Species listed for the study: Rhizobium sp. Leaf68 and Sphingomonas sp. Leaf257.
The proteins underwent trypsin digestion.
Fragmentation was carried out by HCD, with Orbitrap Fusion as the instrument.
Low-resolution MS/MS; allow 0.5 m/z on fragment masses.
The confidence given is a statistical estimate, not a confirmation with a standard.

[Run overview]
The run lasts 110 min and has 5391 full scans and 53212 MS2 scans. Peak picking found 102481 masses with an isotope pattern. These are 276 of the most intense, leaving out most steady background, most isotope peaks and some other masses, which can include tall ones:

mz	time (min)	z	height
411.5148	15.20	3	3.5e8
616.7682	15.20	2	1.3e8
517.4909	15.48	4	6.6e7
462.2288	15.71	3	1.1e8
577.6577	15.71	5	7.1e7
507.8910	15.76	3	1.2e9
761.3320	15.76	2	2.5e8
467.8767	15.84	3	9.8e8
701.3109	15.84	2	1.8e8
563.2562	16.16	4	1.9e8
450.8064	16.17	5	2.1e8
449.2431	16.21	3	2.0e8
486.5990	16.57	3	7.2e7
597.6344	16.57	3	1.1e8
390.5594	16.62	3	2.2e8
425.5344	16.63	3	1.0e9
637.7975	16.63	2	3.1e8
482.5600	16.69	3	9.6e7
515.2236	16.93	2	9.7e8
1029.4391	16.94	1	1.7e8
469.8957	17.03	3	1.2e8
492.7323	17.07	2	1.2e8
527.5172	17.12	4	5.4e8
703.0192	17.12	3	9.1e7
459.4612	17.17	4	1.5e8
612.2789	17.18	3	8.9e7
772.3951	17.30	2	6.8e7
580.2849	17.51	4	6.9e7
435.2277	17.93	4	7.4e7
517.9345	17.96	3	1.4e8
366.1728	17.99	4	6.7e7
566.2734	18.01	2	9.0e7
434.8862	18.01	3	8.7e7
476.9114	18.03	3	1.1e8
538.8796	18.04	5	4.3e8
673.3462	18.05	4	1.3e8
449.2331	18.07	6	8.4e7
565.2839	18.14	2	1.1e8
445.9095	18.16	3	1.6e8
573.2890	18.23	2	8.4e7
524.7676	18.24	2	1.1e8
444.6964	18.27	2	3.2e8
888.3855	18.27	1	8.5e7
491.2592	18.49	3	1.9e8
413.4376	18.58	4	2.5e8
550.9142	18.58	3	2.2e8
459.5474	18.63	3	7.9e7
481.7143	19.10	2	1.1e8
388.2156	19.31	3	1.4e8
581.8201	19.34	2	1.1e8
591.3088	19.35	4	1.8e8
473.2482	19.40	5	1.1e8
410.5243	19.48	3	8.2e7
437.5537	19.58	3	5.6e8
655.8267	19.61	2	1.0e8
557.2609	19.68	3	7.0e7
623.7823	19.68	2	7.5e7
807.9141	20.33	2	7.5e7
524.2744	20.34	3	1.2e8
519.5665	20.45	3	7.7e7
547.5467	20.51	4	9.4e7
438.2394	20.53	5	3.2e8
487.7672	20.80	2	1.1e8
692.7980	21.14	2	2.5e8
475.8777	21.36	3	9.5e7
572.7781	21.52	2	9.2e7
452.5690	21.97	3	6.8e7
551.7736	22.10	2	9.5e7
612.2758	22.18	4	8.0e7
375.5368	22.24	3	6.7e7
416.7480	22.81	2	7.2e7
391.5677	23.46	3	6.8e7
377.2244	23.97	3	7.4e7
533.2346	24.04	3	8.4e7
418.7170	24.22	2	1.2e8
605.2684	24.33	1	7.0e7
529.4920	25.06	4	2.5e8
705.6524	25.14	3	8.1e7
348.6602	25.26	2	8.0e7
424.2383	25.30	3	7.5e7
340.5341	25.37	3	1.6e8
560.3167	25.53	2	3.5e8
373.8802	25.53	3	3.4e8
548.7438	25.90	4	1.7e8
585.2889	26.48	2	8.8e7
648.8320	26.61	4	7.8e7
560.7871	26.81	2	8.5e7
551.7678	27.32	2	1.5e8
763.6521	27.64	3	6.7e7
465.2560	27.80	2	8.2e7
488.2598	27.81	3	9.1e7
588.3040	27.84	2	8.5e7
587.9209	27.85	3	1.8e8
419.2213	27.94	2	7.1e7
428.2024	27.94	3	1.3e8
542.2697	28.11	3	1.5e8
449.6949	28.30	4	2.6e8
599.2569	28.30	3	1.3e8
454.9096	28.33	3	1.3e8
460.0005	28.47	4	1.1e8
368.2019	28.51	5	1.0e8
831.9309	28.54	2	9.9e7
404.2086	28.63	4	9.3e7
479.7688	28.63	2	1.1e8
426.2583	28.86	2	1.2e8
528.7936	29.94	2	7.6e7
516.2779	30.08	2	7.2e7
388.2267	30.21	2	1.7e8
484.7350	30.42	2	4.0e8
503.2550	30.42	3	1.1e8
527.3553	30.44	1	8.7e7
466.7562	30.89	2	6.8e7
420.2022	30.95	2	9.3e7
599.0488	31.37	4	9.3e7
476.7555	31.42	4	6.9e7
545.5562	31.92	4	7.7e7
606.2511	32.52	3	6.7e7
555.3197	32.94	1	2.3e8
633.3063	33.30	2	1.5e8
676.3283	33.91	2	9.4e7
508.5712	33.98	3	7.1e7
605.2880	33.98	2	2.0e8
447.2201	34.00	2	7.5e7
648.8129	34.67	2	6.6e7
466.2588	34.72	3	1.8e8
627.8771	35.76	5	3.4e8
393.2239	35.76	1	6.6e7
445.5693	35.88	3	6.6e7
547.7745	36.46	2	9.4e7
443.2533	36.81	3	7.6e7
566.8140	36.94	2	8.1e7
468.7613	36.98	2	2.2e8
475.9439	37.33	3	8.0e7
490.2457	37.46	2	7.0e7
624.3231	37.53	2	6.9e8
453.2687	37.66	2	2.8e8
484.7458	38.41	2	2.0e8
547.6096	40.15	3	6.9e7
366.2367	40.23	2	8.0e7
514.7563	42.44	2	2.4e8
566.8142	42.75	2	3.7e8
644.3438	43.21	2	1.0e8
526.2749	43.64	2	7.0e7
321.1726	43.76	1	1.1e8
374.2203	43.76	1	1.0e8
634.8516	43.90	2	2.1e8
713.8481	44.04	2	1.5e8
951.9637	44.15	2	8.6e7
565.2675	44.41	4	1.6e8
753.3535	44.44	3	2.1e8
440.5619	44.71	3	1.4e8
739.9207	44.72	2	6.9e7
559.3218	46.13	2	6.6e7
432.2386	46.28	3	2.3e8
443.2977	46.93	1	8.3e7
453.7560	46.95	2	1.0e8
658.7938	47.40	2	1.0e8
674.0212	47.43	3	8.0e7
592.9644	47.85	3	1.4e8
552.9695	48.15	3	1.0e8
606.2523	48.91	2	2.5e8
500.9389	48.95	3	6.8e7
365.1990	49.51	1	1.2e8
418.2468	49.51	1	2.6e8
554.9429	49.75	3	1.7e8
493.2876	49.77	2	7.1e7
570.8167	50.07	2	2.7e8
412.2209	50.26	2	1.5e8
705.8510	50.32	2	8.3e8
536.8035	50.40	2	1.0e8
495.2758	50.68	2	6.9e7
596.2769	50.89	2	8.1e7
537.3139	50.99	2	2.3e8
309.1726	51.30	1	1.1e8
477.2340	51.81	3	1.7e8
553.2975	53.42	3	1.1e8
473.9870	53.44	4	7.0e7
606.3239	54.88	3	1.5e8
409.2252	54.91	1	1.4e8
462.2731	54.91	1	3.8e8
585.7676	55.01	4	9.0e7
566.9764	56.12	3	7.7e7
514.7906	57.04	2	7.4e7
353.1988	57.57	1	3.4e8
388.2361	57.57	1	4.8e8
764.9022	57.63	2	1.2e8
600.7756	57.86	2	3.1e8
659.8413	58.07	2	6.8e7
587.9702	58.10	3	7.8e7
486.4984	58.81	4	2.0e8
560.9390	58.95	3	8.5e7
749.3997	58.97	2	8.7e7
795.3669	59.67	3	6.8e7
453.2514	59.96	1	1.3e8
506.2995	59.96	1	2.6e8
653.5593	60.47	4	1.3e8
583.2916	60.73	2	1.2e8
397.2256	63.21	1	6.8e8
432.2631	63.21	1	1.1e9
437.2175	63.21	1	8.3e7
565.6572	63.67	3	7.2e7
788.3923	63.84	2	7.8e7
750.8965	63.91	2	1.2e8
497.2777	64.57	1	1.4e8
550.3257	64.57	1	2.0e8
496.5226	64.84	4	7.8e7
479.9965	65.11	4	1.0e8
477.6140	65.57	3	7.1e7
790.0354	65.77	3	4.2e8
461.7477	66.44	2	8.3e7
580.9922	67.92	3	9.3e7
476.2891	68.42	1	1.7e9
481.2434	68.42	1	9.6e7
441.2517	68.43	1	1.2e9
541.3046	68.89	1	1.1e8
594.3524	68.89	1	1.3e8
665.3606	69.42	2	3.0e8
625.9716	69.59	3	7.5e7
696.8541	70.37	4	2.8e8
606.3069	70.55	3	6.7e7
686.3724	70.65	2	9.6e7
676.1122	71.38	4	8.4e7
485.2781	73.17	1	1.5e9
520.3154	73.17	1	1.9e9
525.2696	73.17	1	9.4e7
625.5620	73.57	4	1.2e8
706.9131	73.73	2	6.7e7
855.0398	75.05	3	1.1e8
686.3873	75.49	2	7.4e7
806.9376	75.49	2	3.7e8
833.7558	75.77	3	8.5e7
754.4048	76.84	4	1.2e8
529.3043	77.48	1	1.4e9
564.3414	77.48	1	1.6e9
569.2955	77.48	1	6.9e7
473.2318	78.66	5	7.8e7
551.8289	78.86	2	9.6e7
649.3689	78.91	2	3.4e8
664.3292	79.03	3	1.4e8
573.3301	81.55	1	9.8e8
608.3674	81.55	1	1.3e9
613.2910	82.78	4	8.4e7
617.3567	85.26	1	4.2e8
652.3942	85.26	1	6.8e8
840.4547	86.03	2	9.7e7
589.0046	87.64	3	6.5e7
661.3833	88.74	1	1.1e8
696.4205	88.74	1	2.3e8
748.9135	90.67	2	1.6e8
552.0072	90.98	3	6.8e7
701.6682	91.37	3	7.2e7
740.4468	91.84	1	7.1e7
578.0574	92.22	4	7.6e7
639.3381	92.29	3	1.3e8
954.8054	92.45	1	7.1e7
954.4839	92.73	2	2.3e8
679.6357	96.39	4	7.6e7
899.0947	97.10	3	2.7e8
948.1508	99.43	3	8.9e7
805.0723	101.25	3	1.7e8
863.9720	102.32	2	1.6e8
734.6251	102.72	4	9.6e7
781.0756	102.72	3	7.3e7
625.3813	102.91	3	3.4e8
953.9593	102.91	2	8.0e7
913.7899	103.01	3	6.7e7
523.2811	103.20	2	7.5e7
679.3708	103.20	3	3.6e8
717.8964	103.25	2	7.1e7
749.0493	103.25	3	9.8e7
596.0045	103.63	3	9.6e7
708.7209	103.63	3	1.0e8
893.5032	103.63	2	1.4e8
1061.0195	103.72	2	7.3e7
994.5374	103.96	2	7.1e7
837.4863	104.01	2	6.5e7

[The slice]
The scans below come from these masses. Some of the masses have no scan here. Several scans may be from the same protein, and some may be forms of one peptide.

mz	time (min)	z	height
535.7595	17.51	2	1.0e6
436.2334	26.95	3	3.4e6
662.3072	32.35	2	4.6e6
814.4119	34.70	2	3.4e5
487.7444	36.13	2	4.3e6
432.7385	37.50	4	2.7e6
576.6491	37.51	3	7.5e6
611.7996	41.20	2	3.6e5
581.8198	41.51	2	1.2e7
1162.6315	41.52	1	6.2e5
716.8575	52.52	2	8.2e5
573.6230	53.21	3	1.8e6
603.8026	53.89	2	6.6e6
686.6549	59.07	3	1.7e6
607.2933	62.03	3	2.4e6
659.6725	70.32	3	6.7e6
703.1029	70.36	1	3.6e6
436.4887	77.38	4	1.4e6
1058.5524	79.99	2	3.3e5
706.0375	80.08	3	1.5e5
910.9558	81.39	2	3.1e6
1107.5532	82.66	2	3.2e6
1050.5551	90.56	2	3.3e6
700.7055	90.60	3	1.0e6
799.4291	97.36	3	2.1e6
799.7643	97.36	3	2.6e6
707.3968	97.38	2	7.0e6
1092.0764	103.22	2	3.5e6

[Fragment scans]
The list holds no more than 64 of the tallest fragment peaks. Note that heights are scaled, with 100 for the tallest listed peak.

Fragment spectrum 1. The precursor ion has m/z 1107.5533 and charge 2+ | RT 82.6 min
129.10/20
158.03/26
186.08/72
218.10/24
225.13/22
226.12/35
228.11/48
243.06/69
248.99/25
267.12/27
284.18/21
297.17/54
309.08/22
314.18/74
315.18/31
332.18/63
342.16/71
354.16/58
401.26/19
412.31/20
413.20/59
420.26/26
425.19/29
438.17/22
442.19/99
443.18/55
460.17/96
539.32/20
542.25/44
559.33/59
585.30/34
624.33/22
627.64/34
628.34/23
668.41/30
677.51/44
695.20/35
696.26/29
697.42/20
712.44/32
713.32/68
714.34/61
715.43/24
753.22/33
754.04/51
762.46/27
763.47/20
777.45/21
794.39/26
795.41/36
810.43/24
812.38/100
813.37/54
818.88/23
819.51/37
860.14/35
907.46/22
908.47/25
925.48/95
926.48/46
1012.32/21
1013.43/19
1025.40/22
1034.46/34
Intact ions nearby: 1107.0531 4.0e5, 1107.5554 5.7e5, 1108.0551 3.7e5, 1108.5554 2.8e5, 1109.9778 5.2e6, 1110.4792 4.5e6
Assigned peaks:
129.10 → y2-H2O
218.10 → y3
267.12 → b2
314.18 → y4-H2O
332.18 → y4
420.26 → b4-H2O
438.17 → b4
442.19 → y5-H2O
460.17 → y5
559.33 → y6
585.30 → b5
624.33 → b6-H2O
677.51 → b14(2+)
713.32 → b7
794.39 → b8-H2O
795.41 → b8-NH3
812.38 → b8
813.37 → b8+i
907.46 → b9-H2O
908.47 → b9-NH3
925.48 → b9
926.48 → b9+i
First choice: EHGNFGAVLSGQGVSTIVQNAGA isolated at M+1
Match confidence: very high, 99%
Could also be: none

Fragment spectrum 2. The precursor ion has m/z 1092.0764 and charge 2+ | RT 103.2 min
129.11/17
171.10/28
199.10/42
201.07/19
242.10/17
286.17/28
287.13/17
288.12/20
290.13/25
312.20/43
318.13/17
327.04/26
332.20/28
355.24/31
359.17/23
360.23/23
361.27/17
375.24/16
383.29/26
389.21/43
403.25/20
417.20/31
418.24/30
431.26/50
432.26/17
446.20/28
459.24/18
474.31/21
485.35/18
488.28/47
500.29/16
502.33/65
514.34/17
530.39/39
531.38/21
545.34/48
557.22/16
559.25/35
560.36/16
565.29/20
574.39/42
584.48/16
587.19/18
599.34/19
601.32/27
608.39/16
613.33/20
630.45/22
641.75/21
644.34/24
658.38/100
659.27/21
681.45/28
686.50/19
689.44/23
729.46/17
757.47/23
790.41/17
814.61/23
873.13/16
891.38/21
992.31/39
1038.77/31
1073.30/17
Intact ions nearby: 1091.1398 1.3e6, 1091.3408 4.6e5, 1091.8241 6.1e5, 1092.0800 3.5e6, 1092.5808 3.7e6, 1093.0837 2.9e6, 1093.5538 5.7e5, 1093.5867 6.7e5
Assigned peaks:
171.10 → a2
199.10 → b2
288.12 → y2
312.20 → b3
359.17 → y3
431.26 → a4
459.24 → b4
502.33 → a5
530.39 → b5
574.39 → y6
601.32 → b6
630.45 → a7
658.38 → b7
659.27 → b7+i
689.44 → y7
729.46 → a8
757.47 → b8
790.41 → y8
814.61 → b9
891.38 → y9
First choice: VVIFAAGVGSPFFTTDSGAALR
Match confidence: very high, 99%
Could also be: none

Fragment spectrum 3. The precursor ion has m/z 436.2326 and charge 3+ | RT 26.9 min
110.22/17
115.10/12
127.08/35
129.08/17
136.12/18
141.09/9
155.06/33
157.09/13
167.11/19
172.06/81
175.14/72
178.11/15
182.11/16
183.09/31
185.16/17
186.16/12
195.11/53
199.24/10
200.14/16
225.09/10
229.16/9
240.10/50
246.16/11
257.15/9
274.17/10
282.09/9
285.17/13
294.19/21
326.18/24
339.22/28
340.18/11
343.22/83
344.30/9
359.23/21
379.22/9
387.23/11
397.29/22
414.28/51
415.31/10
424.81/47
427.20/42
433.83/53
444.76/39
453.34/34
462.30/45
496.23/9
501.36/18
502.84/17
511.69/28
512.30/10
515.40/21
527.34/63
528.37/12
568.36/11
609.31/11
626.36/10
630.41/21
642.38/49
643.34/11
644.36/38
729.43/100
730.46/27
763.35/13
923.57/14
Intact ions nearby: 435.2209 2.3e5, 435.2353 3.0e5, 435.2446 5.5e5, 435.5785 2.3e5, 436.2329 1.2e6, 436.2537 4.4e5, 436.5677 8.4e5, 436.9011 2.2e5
Assigned peaks:
110.22 → immonium H
155.06 → b2-NH3
157.09 → y1-H2O
172.06 → b2
175.14 → y1
229.16 → y2-NH3
246.16 → y2
257.15 → a3
285.17 → b3
326.18 → y3-NH3
343.22 → y3
414.28 → y4
415.31 → y4+i
433.83 → y8(2+)
462.30 → y9(2+)
511.69 → y10(2+)
527.34 → y5
528.37 → y5+i
568.36 → y11(2+)
642.38 → y6
643.34 → y6+i
729.43 → y7
730.46 → y7+i
923.57 → y9
First choice: GNIVGHSDIAPAR
Match confidence: very high, 99%
Could also be: none

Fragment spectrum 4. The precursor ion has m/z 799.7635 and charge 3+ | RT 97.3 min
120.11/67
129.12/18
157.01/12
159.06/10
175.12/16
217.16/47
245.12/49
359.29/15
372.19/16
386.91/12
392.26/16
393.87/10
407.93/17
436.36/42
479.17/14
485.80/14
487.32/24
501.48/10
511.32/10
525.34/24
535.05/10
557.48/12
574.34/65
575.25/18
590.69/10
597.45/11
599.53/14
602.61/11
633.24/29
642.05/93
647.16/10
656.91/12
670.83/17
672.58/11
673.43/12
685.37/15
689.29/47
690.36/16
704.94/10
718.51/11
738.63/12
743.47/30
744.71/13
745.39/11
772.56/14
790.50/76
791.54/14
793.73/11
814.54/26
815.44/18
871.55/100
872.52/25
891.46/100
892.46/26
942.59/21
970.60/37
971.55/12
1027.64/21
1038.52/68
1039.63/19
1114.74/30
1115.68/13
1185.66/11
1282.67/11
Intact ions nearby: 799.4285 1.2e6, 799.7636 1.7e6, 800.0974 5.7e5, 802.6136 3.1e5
Assigned peaks:
120.11 → immonium F
175.12 → y1
359.29 → y3
372.19 → b7(2+)
407.93 → b8(2+)
436.36 → b9(2+)
485.80 → b10(2+)
487.32 → y5
525.34 → b5
574.34 → y6
575.25 → y6+i
597.45 → b13-H2O(2+)
642.05 → y12(2+)
672.58 → b6
685.37 → y13(2+)
689.29 → y7
690.36 → y7+i
704.94 → y14-H2O(2+)
743.47 → b7
790.50 → y8
791.54 → y8+i
793.73 → precursor-H2O(3+)
814.54 → b8
871.55 → b9
872.52 → b9+i
891.46 → y9
892.46 → y9+i
942.59 → a10
970.60 → b10
971.55 → b10+i
1027.64 → b11
1038.52 → y10
1039.63 → y10+i
1114.74 → b12
1115.68 → b12+i
1185.66 → y11
1282.67 → y12
First choice: GRVVIFAAGVGSPFFTTDSGAALR isolated at M+1
Match confidence: very high, 99%
Could also be: none

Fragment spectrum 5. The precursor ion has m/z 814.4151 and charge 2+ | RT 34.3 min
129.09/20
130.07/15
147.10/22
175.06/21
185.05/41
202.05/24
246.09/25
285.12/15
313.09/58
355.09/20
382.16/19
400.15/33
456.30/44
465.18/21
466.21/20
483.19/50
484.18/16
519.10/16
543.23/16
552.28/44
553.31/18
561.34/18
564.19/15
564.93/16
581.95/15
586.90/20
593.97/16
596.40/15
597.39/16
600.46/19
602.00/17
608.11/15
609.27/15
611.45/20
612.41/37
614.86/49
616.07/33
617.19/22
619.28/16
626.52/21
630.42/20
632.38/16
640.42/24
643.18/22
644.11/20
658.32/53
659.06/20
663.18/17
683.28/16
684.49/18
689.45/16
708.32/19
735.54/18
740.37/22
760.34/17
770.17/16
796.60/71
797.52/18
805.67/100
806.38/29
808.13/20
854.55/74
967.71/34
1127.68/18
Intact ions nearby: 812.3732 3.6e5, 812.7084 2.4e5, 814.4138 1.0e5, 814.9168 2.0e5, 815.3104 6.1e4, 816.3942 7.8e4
Assigned peaks: no ion series assigned
First choice: not identified

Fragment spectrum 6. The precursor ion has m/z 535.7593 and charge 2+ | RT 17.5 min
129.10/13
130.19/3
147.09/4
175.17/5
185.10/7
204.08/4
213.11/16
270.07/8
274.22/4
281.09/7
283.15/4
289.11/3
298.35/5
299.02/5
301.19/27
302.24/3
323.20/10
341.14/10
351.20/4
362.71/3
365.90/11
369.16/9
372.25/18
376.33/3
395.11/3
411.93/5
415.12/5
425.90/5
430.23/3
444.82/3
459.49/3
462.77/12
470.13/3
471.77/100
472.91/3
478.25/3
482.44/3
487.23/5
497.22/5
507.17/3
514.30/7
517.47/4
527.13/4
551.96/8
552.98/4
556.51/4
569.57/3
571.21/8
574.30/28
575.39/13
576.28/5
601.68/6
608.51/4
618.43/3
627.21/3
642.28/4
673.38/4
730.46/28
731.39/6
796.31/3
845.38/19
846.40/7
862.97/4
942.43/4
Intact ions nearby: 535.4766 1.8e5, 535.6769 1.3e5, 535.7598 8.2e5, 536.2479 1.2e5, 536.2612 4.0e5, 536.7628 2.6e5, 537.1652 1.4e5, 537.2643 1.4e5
Assigned peaks:
129.10 → b2
147.09 → y1
204.08 → y2
283.15 → y3-H2O
301.19 → y3
323.20 → b4-H2O
341.14 → b4
365.90 → y8(2+)
372.25 → y4
462.77 → y10-H2O(2+)
471.77 → y10(2+)
487.23 → y5
497.22 → b6
574.30 → y6
575.39 → y6+i
673.38 → y7
730.46 → y8
731.39 → y8+i
845.38 → y9
846.40 → y9+i
942.43 → y10
First choice: GAPDGVSDAPGK
Match confidence: very high, 99%
Could also be: none

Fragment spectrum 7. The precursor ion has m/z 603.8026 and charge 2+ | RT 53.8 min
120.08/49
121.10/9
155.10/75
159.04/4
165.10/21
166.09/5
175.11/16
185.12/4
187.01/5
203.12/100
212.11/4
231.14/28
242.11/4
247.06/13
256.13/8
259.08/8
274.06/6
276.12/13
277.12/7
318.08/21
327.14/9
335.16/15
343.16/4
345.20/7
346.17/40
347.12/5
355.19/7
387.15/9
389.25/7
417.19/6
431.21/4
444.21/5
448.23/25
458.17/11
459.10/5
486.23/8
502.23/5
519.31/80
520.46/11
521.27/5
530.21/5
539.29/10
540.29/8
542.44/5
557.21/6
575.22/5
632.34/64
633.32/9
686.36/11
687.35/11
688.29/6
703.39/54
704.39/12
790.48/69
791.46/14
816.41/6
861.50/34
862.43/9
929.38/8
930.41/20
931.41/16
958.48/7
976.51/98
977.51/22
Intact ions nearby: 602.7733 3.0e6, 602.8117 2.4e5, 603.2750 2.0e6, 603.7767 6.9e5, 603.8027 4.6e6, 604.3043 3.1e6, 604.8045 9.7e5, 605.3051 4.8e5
Assigned peaks:
175.11 → y1
203.12 → a2
231.14 → b2
318.08 → a3 or y2-NH3
335.16 → y2
346.17 → b3
389.25 → a4
417.19 → b4
448.23 → y3
486.23 → b5-H2O
502.23 → y4-NH3
519.31 → y4
520.46 → y4+i
557.21 → b6-H2O
575.22 → b6
632.34 → y5
633.32 → y5+i
686.36 → y6-NH3
703.39 → y6
704.39 → y6+i
790.48 → y7
791.46 → y7+i
861.50 → y8
862.43 → y8+i
958.48 → y9-H2O
976.51 → y9
977.51 → y9+i
First choice: VMDASAIALC[Carbamidomethyl]R
Match confidence: very high, 99%
Could also be: none

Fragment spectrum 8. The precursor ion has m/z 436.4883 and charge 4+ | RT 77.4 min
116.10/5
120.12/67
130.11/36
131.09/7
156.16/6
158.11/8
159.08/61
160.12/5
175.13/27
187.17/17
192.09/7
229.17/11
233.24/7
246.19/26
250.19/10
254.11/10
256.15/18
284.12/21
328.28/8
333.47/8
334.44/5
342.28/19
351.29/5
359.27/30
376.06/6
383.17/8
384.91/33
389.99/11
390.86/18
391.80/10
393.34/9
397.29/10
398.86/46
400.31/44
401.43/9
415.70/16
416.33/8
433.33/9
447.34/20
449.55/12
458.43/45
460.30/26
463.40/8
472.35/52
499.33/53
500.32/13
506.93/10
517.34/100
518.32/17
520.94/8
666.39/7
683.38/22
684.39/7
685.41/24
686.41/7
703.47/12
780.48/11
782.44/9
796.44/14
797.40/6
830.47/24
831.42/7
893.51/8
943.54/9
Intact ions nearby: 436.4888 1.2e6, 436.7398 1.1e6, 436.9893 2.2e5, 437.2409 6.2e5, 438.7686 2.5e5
Assigned peaks:
120.12 → immonium F
158.11 → y1-NH3
159.08 → immonium W
175.13 → y1
229.17 → y2-NH3
246.19 → y2
342.28 → y3-NH3 or b6(2+)
359.27 → y3
383.17 → b3-NH3
389.99 → b7-H2O(2+)
398.86 → b7(2+)
400.31 → b3
401.43 → b3+i
460.30 → y4
463.40 → b8-H2O(2+)
472.35 → b8(2+)
517.34 → y5
518.32 → y5+i
520.94 → b9(2+)
666.39 → b6-NH3
683.38 → b6
684.39 → b6+i
685.41 → y6-H2O
703.47 → y6
782.44 → y7-H2O
796.44 → b7
797.40 → b7+i
943.54 → b8
First choice: KRDPGELFPWGTLAR
Match confidence: very high, 99%
Could also be: none

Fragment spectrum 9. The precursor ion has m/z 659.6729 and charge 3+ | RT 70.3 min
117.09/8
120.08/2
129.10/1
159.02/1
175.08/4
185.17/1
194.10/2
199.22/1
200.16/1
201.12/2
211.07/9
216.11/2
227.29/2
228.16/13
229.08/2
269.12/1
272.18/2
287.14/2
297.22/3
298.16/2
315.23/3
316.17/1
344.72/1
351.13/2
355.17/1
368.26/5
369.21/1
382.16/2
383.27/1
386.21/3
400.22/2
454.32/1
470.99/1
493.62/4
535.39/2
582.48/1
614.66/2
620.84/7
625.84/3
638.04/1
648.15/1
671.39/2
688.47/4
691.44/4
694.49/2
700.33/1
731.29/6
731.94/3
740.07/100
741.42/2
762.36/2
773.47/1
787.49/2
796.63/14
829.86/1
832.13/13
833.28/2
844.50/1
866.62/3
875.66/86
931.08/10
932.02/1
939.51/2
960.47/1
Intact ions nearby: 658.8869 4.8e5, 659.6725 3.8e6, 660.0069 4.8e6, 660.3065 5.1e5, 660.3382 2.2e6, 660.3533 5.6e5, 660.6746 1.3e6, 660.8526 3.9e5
Assigned peaks:
120.08 → immonium F
175.08 → y1
211.07 → b2-NH3
228.16 → b2
297.22 → b3-H2O
315.23 → b3
368.26 → b4-H2O
369.21 → b4-H2O+i
386.21 → b4
625.84 → y10(2+)
671.39 → y5-NH3
688.47 → y5
691.44 → y11(2+)
740.07 → y12(2+)
796.63 → y13(2+)
832.13 → y14(2+)
866.62 → y15-H2O(2+)
875.66 → y15(2+)
939.51 → y16(2+)
First choice: VQSAIPMSSVC[Carbamidomethyl]EPFIRR
Match confidence: very high, 99%
Could also be: none

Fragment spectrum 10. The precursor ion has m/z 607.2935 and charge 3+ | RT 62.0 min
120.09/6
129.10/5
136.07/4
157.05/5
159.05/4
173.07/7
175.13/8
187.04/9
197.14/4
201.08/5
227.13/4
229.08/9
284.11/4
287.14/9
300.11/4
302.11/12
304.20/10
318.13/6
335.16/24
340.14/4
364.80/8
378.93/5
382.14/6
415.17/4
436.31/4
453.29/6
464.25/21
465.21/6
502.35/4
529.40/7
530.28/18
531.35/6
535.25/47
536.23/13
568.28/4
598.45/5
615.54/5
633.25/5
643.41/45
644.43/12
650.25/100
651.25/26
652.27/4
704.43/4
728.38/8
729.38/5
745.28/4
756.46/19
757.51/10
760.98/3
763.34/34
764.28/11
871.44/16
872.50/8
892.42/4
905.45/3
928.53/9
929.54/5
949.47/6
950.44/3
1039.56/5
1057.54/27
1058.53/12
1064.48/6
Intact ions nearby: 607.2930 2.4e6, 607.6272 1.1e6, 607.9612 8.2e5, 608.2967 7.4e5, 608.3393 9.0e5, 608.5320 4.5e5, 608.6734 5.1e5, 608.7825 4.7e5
Assigned peaks:
175.13 → y1
201.08 → b3(2+)
287.14 → b2-NH3
304.20 → b2
318.13 → y2-NH3
335.16 → y2
378.93 → b6(2+)
382.14 → y6(2+)
436.31 → b7(2+)
464.25 → y3
465.21 → y3+i
529.40 → b9(2+)
530.28 → b4
531.35 → b4+i
535.25 → y4
536.23 → y4+i
633.25 → y5-NH3
643.41 → b5 or b11(2+)
650.25 → y5
651.25 → y5+i
728.38 → a6
745.28 → y6-H2O
756.46 → b6
757.51 → b6+i
763.34 → y6
764.28 → y6+i
871.44 → b7
872.50 → b7+i
892.42 → y7
928.53 → b8
929.54 → b8+i
949.47 → y8
950.44 → y8+i
1039.56 → b9-H2O
1057.54 → b9
1058.53 → b9+i
1064.48 → y9
First choice: FRPELIDGEIDAEC[Carbamidomethyl]R
Match confidence: very high, 99%
Could also be: none

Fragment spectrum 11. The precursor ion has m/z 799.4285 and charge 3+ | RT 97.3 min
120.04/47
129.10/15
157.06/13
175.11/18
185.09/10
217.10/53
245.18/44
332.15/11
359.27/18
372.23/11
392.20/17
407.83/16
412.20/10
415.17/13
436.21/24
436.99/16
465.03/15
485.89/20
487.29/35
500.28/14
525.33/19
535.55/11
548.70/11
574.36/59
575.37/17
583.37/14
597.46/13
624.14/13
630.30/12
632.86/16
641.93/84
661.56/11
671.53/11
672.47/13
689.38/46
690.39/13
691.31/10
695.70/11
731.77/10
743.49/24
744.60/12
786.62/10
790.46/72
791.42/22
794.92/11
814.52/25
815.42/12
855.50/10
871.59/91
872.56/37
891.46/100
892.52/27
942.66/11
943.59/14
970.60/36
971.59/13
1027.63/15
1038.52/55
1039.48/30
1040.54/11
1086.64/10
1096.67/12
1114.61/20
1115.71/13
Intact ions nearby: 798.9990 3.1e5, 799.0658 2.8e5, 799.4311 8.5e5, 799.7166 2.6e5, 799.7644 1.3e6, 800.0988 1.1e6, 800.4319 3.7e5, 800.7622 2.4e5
Compared with scan 2, this peptide measures about 213.13 Da heavier. Recurring here: that scan's y3, y6, y7, y8 and y9. Shifted by that mass: that scan's b3 to 525.33 (b5 here), b4 to 672.47 (b6 here), b5 to 743.49 (b7 here), b6 to 814.52 (b8 here), b7 to 871.59 (b9 here).
Assigned peaks:
120.04 → immonium F
157.06 → b3(2+) or y1-H2O
175.11 → y1
359.27 → y3
372.23 → b7(2+)
407.83 → b8(2+)
412.20 → b4 or y4-H2O
436.21 → b9(2+)
485.89 → b10(2+)
487.29 → y5
525.33 → b5
574.36 → y6
575.37 → y6+i
597.46 → b13-H2O(2+)
641.93 → y12(2+)
672.47 → b6
689.38 → y7
690.39 → y7+i
743.49 → b7
744.60 → b7+i
790.46 → y8
791.42 → y8+i
794.92 → b16-H2O(2+)
814.52 → b8
815.42 → b8+i
871.59 → b9
872.56 → b9+i
891.46 → y9
892.52 → y9+i
942.66 → a10
970.60 → b10
971.59 → b10+i
1027.63 → b11
1038.52 → y10
1039.48 → y10+i
1096.67 → b12-H2O
1114.61 → b12
1115.71 → b12+i
First choice: GRVVIFAAGVGSPFFTTDSGAALR
Match confidence: very high, 99%
Could also be: none

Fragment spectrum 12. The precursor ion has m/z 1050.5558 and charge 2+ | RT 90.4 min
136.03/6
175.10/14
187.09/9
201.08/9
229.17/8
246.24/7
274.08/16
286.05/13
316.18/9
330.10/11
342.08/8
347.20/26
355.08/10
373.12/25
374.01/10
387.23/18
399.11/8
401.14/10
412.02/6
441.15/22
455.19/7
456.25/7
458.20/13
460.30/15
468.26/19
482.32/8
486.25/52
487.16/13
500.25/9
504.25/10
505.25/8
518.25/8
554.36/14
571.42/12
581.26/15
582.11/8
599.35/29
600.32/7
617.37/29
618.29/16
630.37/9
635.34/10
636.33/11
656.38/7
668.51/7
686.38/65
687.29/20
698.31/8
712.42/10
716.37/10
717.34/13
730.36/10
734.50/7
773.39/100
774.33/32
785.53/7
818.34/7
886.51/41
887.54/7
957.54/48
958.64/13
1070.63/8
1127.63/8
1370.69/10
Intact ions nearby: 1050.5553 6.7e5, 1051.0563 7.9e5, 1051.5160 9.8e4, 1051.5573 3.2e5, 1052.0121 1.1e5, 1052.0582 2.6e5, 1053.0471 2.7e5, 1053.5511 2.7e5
Assigned peaks:
175.10 → y1
201.08 → b2
229.17 → y2-NH3
246.24 → y2
330.10 → y3-NH3
347.20 → y3
387.23 → b4
458.20 → a5
460.30 → y4
468.26 → b5-H2O
486.25 → b5
487.16 → b5+i
581.26 → b6-H2O
599.35 → b6
600.32 → b6+i
668.51 → y6-H2O
686.38 → y6
687.29 → y6+i
712.42 → b7-H2O
730.36 → b7
773.39 → y7
774.33 → y7+i
886.51 → y8
887.54 → y8+i
957.54 → y9
958.64 → y9+i
1070.63 → y10
1127.63 → y11
1370.69 → y14
First choice: LSGEVLMGEGGLAISPEITAR
Match confidence: very high, 99%
Could also be: none

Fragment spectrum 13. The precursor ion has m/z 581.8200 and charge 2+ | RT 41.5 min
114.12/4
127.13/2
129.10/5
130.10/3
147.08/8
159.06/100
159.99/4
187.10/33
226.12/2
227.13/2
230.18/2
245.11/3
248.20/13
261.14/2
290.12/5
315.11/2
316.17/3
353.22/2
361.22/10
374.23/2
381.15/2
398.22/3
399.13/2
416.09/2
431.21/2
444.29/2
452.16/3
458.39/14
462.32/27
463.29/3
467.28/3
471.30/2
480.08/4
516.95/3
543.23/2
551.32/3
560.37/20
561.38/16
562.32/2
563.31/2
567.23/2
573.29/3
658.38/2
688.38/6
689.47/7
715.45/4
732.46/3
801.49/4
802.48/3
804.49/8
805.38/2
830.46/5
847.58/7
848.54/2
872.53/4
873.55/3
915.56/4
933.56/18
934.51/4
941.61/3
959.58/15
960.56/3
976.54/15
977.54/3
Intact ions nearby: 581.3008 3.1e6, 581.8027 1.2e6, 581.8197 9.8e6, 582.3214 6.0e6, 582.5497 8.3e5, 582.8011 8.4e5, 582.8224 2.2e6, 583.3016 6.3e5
Assigned peaks:
129.10 → y1-H2O
147.08 → y1
245.11 → b2
316.17 → b3
361.22 → y3
431.21 → y4-NH3
715.45 → b7
830.46 → y8-NH3
847.58 → y8
848.54 → y8+i
First choice: EDAKTGLSTLK
Match confidence: high, 85%
Could also be: anything else [very low, 15%]

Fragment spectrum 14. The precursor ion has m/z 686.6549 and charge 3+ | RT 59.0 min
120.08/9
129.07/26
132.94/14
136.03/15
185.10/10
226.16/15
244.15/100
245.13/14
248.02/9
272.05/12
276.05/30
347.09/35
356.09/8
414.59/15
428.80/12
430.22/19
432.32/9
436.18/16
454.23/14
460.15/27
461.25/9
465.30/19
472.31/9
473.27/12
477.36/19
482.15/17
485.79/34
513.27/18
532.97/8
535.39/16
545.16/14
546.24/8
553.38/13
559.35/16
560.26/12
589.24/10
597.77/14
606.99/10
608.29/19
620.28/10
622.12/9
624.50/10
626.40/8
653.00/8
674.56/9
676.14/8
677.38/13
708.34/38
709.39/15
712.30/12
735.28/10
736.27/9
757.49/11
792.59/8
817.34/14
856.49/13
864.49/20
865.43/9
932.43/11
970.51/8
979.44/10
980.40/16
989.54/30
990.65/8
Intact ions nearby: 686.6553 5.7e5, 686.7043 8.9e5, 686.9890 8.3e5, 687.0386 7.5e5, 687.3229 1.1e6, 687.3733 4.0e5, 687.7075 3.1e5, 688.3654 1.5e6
Assigned peaks:
120.08 → immonium F
129.07 → y1-H2O
136.03 → immonium Y
226.16 → y2-H2O
244.15 → y2
248.02 → a2
276.05 → b2
347.09 → b3
430.22 → y4
460.15 → b4
461.25 → b4+i
545.16 → y5
597.77 → b11(2+)
626.40 → b12(2+)
708.34 → y6
709.39 → y6+i
735.28 → b6
757.49 → b14(2+)
856.49 → y16(2+)
864.49 → y8
865.43 → y8+i
979.44 → y9
980.40 → b9
First choice: C[Carbamidomethyl]DALFKGTSVDGVYDADPK
Match confidence: very high, 99%
Could also be: none

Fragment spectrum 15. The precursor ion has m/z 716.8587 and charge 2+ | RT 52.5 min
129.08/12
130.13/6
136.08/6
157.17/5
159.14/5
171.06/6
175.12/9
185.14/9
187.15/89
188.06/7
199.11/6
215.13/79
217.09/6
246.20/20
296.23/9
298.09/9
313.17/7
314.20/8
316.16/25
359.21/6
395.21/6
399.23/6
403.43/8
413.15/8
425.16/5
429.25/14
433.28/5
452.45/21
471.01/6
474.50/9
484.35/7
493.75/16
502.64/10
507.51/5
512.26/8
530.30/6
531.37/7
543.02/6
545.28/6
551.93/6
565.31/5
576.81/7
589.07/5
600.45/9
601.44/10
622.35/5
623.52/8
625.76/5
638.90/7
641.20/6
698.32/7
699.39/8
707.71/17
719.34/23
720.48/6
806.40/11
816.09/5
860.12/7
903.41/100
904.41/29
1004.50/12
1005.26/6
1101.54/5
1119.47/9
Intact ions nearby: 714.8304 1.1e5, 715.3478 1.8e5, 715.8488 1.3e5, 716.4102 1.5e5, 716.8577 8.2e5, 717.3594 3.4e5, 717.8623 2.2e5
Assigned peaks:
157.17 → y1-H2O
175.12 → y1
187.15 → a2
215.13 → b2
246.20 → y2
296.23 → b3-H2O
314.20 → b3
429.25 → b4
452.45 → y8(2+)
493.75 → y9-H2O(2+)
502.64 → y9(2+)
512.26 → b5-H2O
530.30 → b5
622.35 → y5
707.71 → precursor-H2O(2+)
719.34 → y6
720.48 → y6+i
806.40 → y7
903.41 → y8
904.41 → y8+i
1004.50 → y9
1101.54 → y10-H2O
1119.47 → y10
First choice: TIVDTPSPNFDAR
Match confidence: very high, 99%
Could also be: none

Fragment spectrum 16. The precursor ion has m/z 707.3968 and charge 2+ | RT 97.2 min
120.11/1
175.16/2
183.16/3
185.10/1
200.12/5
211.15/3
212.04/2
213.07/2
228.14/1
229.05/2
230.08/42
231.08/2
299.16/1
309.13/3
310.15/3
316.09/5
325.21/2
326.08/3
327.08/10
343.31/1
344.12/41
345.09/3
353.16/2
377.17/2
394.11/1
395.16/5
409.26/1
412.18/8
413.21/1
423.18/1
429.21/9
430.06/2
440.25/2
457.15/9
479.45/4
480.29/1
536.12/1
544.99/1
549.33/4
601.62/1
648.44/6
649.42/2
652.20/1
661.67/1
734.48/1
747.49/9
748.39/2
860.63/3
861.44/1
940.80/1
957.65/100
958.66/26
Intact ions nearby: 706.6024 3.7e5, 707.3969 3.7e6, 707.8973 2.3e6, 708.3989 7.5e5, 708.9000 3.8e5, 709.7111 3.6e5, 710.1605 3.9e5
Assigned peaks:
175.16 → y1
230.08 → b2
316.09 → a3
326.08 → b3-H2O
327.08 → b3-NH3
344.12 → b3
429.21 → a4
440.25 → b4-NH3
457.15 → b4
479.45 → y8(2+)
549.33 → y4
648.44 → y5
747.49 → y6
860.63 → y7
861.44 → y7+i
957.65 → y8
958.66 → y8+i
First choice: DNNIPIVVFNIR
Match confidence: very high, 99%
Could also be: none

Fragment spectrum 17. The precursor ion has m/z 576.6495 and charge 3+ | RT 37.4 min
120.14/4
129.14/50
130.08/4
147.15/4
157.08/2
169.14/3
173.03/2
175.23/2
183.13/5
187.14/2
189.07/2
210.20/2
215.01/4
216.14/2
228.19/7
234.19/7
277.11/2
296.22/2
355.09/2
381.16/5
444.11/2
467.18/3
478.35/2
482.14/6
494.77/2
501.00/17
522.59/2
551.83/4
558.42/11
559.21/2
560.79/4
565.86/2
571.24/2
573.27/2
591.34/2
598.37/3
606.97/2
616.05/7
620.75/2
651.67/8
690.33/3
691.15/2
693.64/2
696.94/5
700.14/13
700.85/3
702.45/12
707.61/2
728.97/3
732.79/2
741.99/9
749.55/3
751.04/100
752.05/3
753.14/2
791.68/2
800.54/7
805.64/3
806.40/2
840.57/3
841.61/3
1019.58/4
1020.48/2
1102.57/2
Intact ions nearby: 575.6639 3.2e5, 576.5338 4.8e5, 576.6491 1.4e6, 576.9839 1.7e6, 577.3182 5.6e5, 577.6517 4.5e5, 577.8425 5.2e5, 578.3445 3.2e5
Assigned peaks:
120.14 → immonium F
129.14 → y1-H2O
147.15 → y1
228.19 → b2
234.19 → y2
381.16 → y3
501.00 → y13(3+)
598.37 → b6
702.45 → y12(2+)
741.99 → y13-H2O(2+)
751.04 → y13(2+)
800.54 → y14(2+)
First choice: KVPTATRYETVTFSK
Match confidence: very high, 99%
Could also be: none

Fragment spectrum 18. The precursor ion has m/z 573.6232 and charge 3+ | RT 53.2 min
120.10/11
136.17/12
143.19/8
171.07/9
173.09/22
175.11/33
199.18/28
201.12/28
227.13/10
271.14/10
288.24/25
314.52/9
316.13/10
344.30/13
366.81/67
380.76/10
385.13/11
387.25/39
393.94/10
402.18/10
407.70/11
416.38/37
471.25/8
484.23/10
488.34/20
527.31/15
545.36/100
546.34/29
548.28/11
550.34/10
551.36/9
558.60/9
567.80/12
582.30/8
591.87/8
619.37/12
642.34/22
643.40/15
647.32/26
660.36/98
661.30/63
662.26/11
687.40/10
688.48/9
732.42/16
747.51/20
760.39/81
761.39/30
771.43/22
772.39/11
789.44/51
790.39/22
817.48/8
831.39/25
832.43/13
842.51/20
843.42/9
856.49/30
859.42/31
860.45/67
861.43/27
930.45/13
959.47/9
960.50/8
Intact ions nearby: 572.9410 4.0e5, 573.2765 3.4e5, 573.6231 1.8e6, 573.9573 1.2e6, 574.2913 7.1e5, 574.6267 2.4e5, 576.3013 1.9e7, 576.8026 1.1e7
Assigned peaks:
136.17 → immonium Y
175.11 → y1
288.24 → y2
380.76 → b6(2+)
387.25 → y3
484.23 → b4
488.34 → y4
527.31 → y5-H2O
545.36 → y5
546.34 → y5+i
567.80 → precursor-H2O(3+)
642.34 → y6-H2O
647.32 → b5
660.36 → y6
732.42 → a6
760.39 → b6
761.39 → b6+i
789.44 → y7
790.39 → y7+i
859.42 → b7
860.45 → y8
861.43 → y8+i
930.45 → b8
959.47 → y9
First choice: VSC[Carbamidomethyl]HYLVAEDGTVLR
Match confidence: very high, 99%
Could also be: none

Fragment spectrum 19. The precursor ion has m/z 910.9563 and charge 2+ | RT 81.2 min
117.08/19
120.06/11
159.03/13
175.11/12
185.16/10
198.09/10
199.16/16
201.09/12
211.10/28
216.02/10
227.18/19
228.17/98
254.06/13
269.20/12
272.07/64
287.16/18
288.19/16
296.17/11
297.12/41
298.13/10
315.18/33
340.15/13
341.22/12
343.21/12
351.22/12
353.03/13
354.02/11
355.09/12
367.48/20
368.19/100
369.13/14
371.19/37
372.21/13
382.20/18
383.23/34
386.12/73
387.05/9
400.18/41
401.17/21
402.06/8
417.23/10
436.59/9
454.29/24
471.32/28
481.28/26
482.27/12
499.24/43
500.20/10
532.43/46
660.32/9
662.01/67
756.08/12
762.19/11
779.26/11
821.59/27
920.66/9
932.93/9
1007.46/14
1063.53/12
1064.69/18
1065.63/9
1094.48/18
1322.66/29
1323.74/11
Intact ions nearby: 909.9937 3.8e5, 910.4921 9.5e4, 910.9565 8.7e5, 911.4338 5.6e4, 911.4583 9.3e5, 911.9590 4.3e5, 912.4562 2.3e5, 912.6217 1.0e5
Compared with scan 9, this peptide measures about 156.10 Da lighter. The peaks in common include scan 9's b2, b3, b4 and y1. Shifted by that mass, divided by the ion's charge: scan 9's y5 to 532.43 (y4 here), y12(2+) to 662.01 (y11(2+) here).
Assigned peaks:
120.06 → immonium F
175.11 → y1
211.10 → b2-NH3
228.17 → b2
287.16 → a3
297.12 → b3-H2O
315.18 → b3
368.19 → b4-H2O
386.12 → b4
387.05 → b4+i
417.23 → y3-H2O
471.32 → a5
481.28 → b5-H2O
499.24 → b5
500.20 → b5+i
532.43 → y4
662.01 → y11(2+)
821.59 → y6
920.66 → y7
1007.46 → y8
1094.48 → y9
1322.66 → y11
1323.74 → y11+i
First choice: VQSAIPMSSVC[Carbamidomethyl]EPFIR
Match confidence: very high, 99%
Could also be: none

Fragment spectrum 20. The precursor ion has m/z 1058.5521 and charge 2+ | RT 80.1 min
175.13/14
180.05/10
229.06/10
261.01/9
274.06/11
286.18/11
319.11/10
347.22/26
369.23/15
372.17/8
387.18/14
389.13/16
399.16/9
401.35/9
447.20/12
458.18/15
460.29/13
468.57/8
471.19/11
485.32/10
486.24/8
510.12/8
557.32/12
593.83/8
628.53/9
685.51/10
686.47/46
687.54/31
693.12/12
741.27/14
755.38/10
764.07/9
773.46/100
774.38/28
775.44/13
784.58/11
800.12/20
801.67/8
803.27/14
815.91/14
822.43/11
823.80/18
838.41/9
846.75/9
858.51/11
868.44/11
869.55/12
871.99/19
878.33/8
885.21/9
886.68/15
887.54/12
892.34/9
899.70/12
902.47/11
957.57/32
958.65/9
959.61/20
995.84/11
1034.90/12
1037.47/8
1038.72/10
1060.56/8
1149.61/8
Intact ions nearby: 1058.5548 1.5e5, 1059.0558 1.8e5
Relative to scan 12, the neutral mass is about 15.99 Da heavier. The peaks in common include scan 12's b4, b5, y1, y3, y4, y6, y7 and y9.
Assigned peaks:
175.13 → y1
347.22 → y3
369.23 → b4-H2O
387.18 → b4
458.18 → a5
460.29 → y4
486.24 → b5
686.47 → y6
755.38 → y7-H2O
773.46 → y7
774.38 → y7+i
803.27 → b8
815.91 → y16(2+)
957.57 → y9
First choice: LSGEVLM[Oxidation]GEGGLAISPEITAR
Match confidence: very high, 99%
Could also be: none

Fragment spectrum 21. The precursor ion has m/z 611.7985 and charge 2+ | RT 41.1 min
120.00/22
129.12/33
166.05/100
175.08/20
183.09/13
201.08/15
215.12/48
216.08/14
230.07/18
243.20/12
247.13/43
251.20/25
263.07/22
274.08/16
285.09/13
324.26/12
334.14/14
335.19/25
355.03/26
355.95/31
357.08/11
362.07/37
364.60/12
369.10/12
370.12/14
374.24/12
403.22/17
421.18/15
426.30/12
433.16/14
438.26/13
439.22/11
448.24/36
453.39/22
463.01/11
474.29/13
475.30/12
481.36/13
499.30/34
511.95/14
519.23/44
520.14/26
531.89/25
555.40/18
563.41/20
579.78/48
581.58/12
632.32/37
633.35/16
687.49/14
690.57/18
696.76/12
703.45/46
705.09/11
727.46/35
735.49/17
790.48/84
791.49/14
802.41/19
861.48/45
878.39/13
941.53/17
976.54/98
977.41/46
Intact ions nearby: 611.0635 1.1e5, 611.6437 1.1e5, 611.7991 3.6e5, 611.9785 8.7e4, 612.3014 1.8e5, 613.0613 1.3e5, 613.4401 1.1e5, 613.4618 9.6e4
Compared with scan 7, the neutral mass is about 15.99 Da heavier. Shared peaks include scan 7's y2, y3, y4, y5, y6, y7, y8 and y9. Moved by the same mass: scan 7's b2 to 247.13, b3 to 362.07, b4 to 433.16.
Assigned peaks:
175.08 → y1
247.13 → b2
334.14 → a3
335.19 → y2
362.07 → b3
433.16 → b4
448.24 → y3
519.23 → y4
632.32 → y5
633.35 → y5+i
703.45 → y6
790.48 → y7
791.49 → y7+i
861.48 → y8
976.54 → y9
977.41 → y9+i
First choice: VM[Oxidation]DASAIALC[Carbamidomethyl]R
Match confidence: very high, 99%
Could also be: none

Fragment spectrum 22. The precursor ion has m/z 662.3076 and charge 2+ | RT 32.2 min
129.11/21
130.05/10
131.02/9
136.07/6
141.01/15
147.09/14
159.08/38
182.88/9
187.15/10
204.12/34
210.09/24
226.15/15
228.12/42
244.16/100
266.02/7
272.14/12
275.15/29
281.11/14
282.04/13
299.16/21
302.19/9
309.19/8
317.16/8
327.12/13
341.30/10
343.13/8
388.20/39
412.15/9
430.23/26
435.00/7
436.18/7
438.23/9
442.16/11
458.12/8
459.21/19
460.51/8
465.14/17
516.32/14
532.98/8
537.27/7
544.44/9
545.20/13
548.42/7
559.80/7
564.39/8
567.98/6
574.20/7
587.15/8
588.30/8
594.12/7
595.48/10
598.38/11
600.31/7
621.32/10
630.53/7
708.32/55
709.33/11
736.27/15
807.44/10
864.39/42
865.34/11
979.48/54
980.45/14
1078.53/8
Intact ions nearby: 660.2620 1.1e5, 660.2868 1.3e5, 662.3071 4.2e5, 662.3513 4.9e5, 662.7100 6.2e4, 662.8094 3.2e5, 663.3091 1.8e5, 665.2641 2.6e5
Relative to scan 14, the neutral mass is about 734.34 Da lighter. Recurring here: scan 14's y2, y4, y5, y6, y8 and y9.
Assigned peaks:
129.11 → y1-H2O
136.07 → immonium Y
141.01 → b2-H2O
147.09 → y1
159.08 → b2
226.15 → y2-H2O
228.12 → b3-H2O
244.16 → y2
317.16 → a4
327.12 → b4-H2O
430.23 → y4
442.16 → b5-H2O
545.20 → y5
598.38 → b7-H2O
708.32 → y6
709.33 → y6+i
807.44 → y7
864.39 → y8
865.34 → y8+i
979.48 → y9
980.45 → y9+i
1078.53 → y10
First choice: GTSVDGVYDADPK
Match confidence: very high, 99%
Could also be: none

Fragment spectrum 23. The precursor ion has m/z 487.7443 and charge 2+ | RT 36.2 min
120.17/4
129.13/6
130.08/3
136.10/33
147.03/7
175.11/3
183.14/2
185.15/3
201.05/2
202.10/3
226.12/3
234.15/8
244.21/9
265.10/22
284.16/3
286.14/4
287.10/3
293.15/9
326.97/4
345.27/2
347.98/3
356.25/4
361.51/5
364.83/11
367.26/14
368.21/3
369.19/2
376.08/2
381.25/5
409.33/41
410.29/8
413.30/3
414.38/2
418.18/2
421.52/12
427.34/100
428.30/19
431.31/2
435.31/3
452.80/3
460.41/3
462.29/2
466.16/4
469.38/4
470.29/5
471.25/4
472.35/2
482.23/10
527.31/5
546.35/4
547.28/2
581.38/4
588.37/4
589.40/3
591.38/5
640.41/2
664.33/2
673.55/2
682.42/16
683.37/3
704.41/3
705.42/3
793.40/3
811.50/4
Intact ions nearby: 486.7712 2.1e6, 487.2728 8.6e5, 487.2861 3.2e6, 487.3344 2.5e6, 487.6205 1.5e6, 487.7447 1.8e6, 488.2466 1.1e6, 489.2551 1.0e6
Assigned peaks:
120.17 → immonium F
129.13 → y1-H2O
234.15 → y2
265.10 → a2
293.15 → b2
376.08 → b3-H2O
381.25 → y3
482.23 → y4
581.38 → y5
682.42 → y6
683.37 → y6+i
793.40 → y7-H2O
811.50 → y7
First choice: YETVTFSK
Match confidence: very high, 99%
Could also be: none

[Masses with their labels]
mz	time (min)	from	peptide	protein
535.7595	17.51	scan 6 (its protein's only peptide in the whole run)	GAPDGVSDAPGK	Cold-shock protein (A0ABU5LUW9) (rests on one peptide)
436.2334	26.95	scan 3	GNIVGHSDIAPAR	N-acetylmuramoyl-L-alanine amidase (A0ABU5LRI9)
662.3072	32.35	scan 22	GTSVDGVYDADPK	pyrH
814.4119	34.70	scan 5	unlabelled	-
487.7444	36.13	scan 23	YETVTFSK	pyrH
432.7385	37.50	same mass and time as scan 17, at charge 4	KVPTATRYETVTFSK	pyrH
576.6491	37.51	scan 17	KVPTATRYETVTFSK	pyrH
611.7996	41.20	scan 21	VM[Oxidation]DASAIALC[Carbamidomethyl]R	pyrH
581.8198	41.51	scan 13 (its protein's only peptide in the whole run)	EDAKTGLSTLK	P-type Zn(2+) transporter (A0A7Z0E0X5) (rests on one peptide)
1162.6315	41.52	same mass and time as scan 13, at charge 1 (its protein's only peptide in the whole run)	EDAKTGLSTLK	P-type Zn(2+) transporter (A0A7Z0E0X5) (rests on one peptide)
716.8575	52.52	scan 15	TIVDTPSPNFDAR	N-acetylmuramoyl-L-alanine amidase (A0ABU5LRI9)
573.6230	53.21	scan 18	VSC[Carbamidomethyl]HYLVAEDGTVLR	N-acetylmuramoyl-L-alanine amidase (A0ABU5LRI9)
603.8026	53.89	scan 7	VMDASAIALC[Carbamidomethyl]R	pyrH
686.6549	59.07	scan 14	C[Carbamidomethyl]DALFKGTSVDGVYDADPK	pyrH
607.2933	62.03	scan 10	FRPELIDGEIDAEC[Carbamidomethyl]R	N-acetylmuramoyl-L-alanine amidase (A0ABU5LRI9)
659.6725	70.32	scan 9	VQSAIPMSSVC[Carbamidomethyl]EPFIRR	pyrH
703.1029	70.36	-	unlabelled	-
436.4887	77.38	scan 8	KRDPGELFPWGTLAR	a variant or close relative of N-acetylmuramoyl-L-alanine amidase (A0ABU5LRI9)
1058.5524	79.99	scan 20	LSGEVLM[Oxidation]GEGGLAISPEITAR	pyrH
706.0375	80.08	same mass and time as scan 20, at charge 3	LSGEVLM[Oxidation]GEGGLAISPEITAR	pyrH
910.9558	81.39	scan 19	VQSAIPMSSVC[Carbamidomethyl]EPFIR	pyrH
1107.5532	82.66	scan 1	EHGNFGAVLSGQGVSTIVQNAGA isolated at M+1	a variant or close relative of pyrH
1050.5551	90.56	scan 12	LSGEVLMGEGGLAISPEITAR	pyrH
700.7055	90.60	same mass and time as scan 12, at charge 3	LSGEVLMGEGGLAISPEITAR	pyrH
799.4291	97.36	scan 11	GRVVIFAAGVGSPFFTTDSGAALR	pyrH
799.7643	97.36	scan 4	GRVVIFAAGVGSPFFTTDSGAALR isolated at M+1	pyrH
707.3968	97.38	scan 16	DNNIPIVVFNIR	pyrH
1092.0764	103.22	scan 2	VVIFAAGVGSPFFTTDSGAALR	pyrH

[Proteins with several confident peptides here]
- Scans 1, 2, 4, 7, 9, 11, 12, 14, 16, 17, 19, 20, 21, 22 and 23: 12 peptides of Uridylate kinase (pyrH, A0ABU5LW38, Sphingomonas sanguinis) or of its close relatives.
- Scans 3, 8, 10, 15 and 18: 5 peptides of N-acetylmuramoyl-L-alanine amidase (N4G62_10805, A0ABU5LRI9, Sphingomonas sanguinis) or of its close relatives.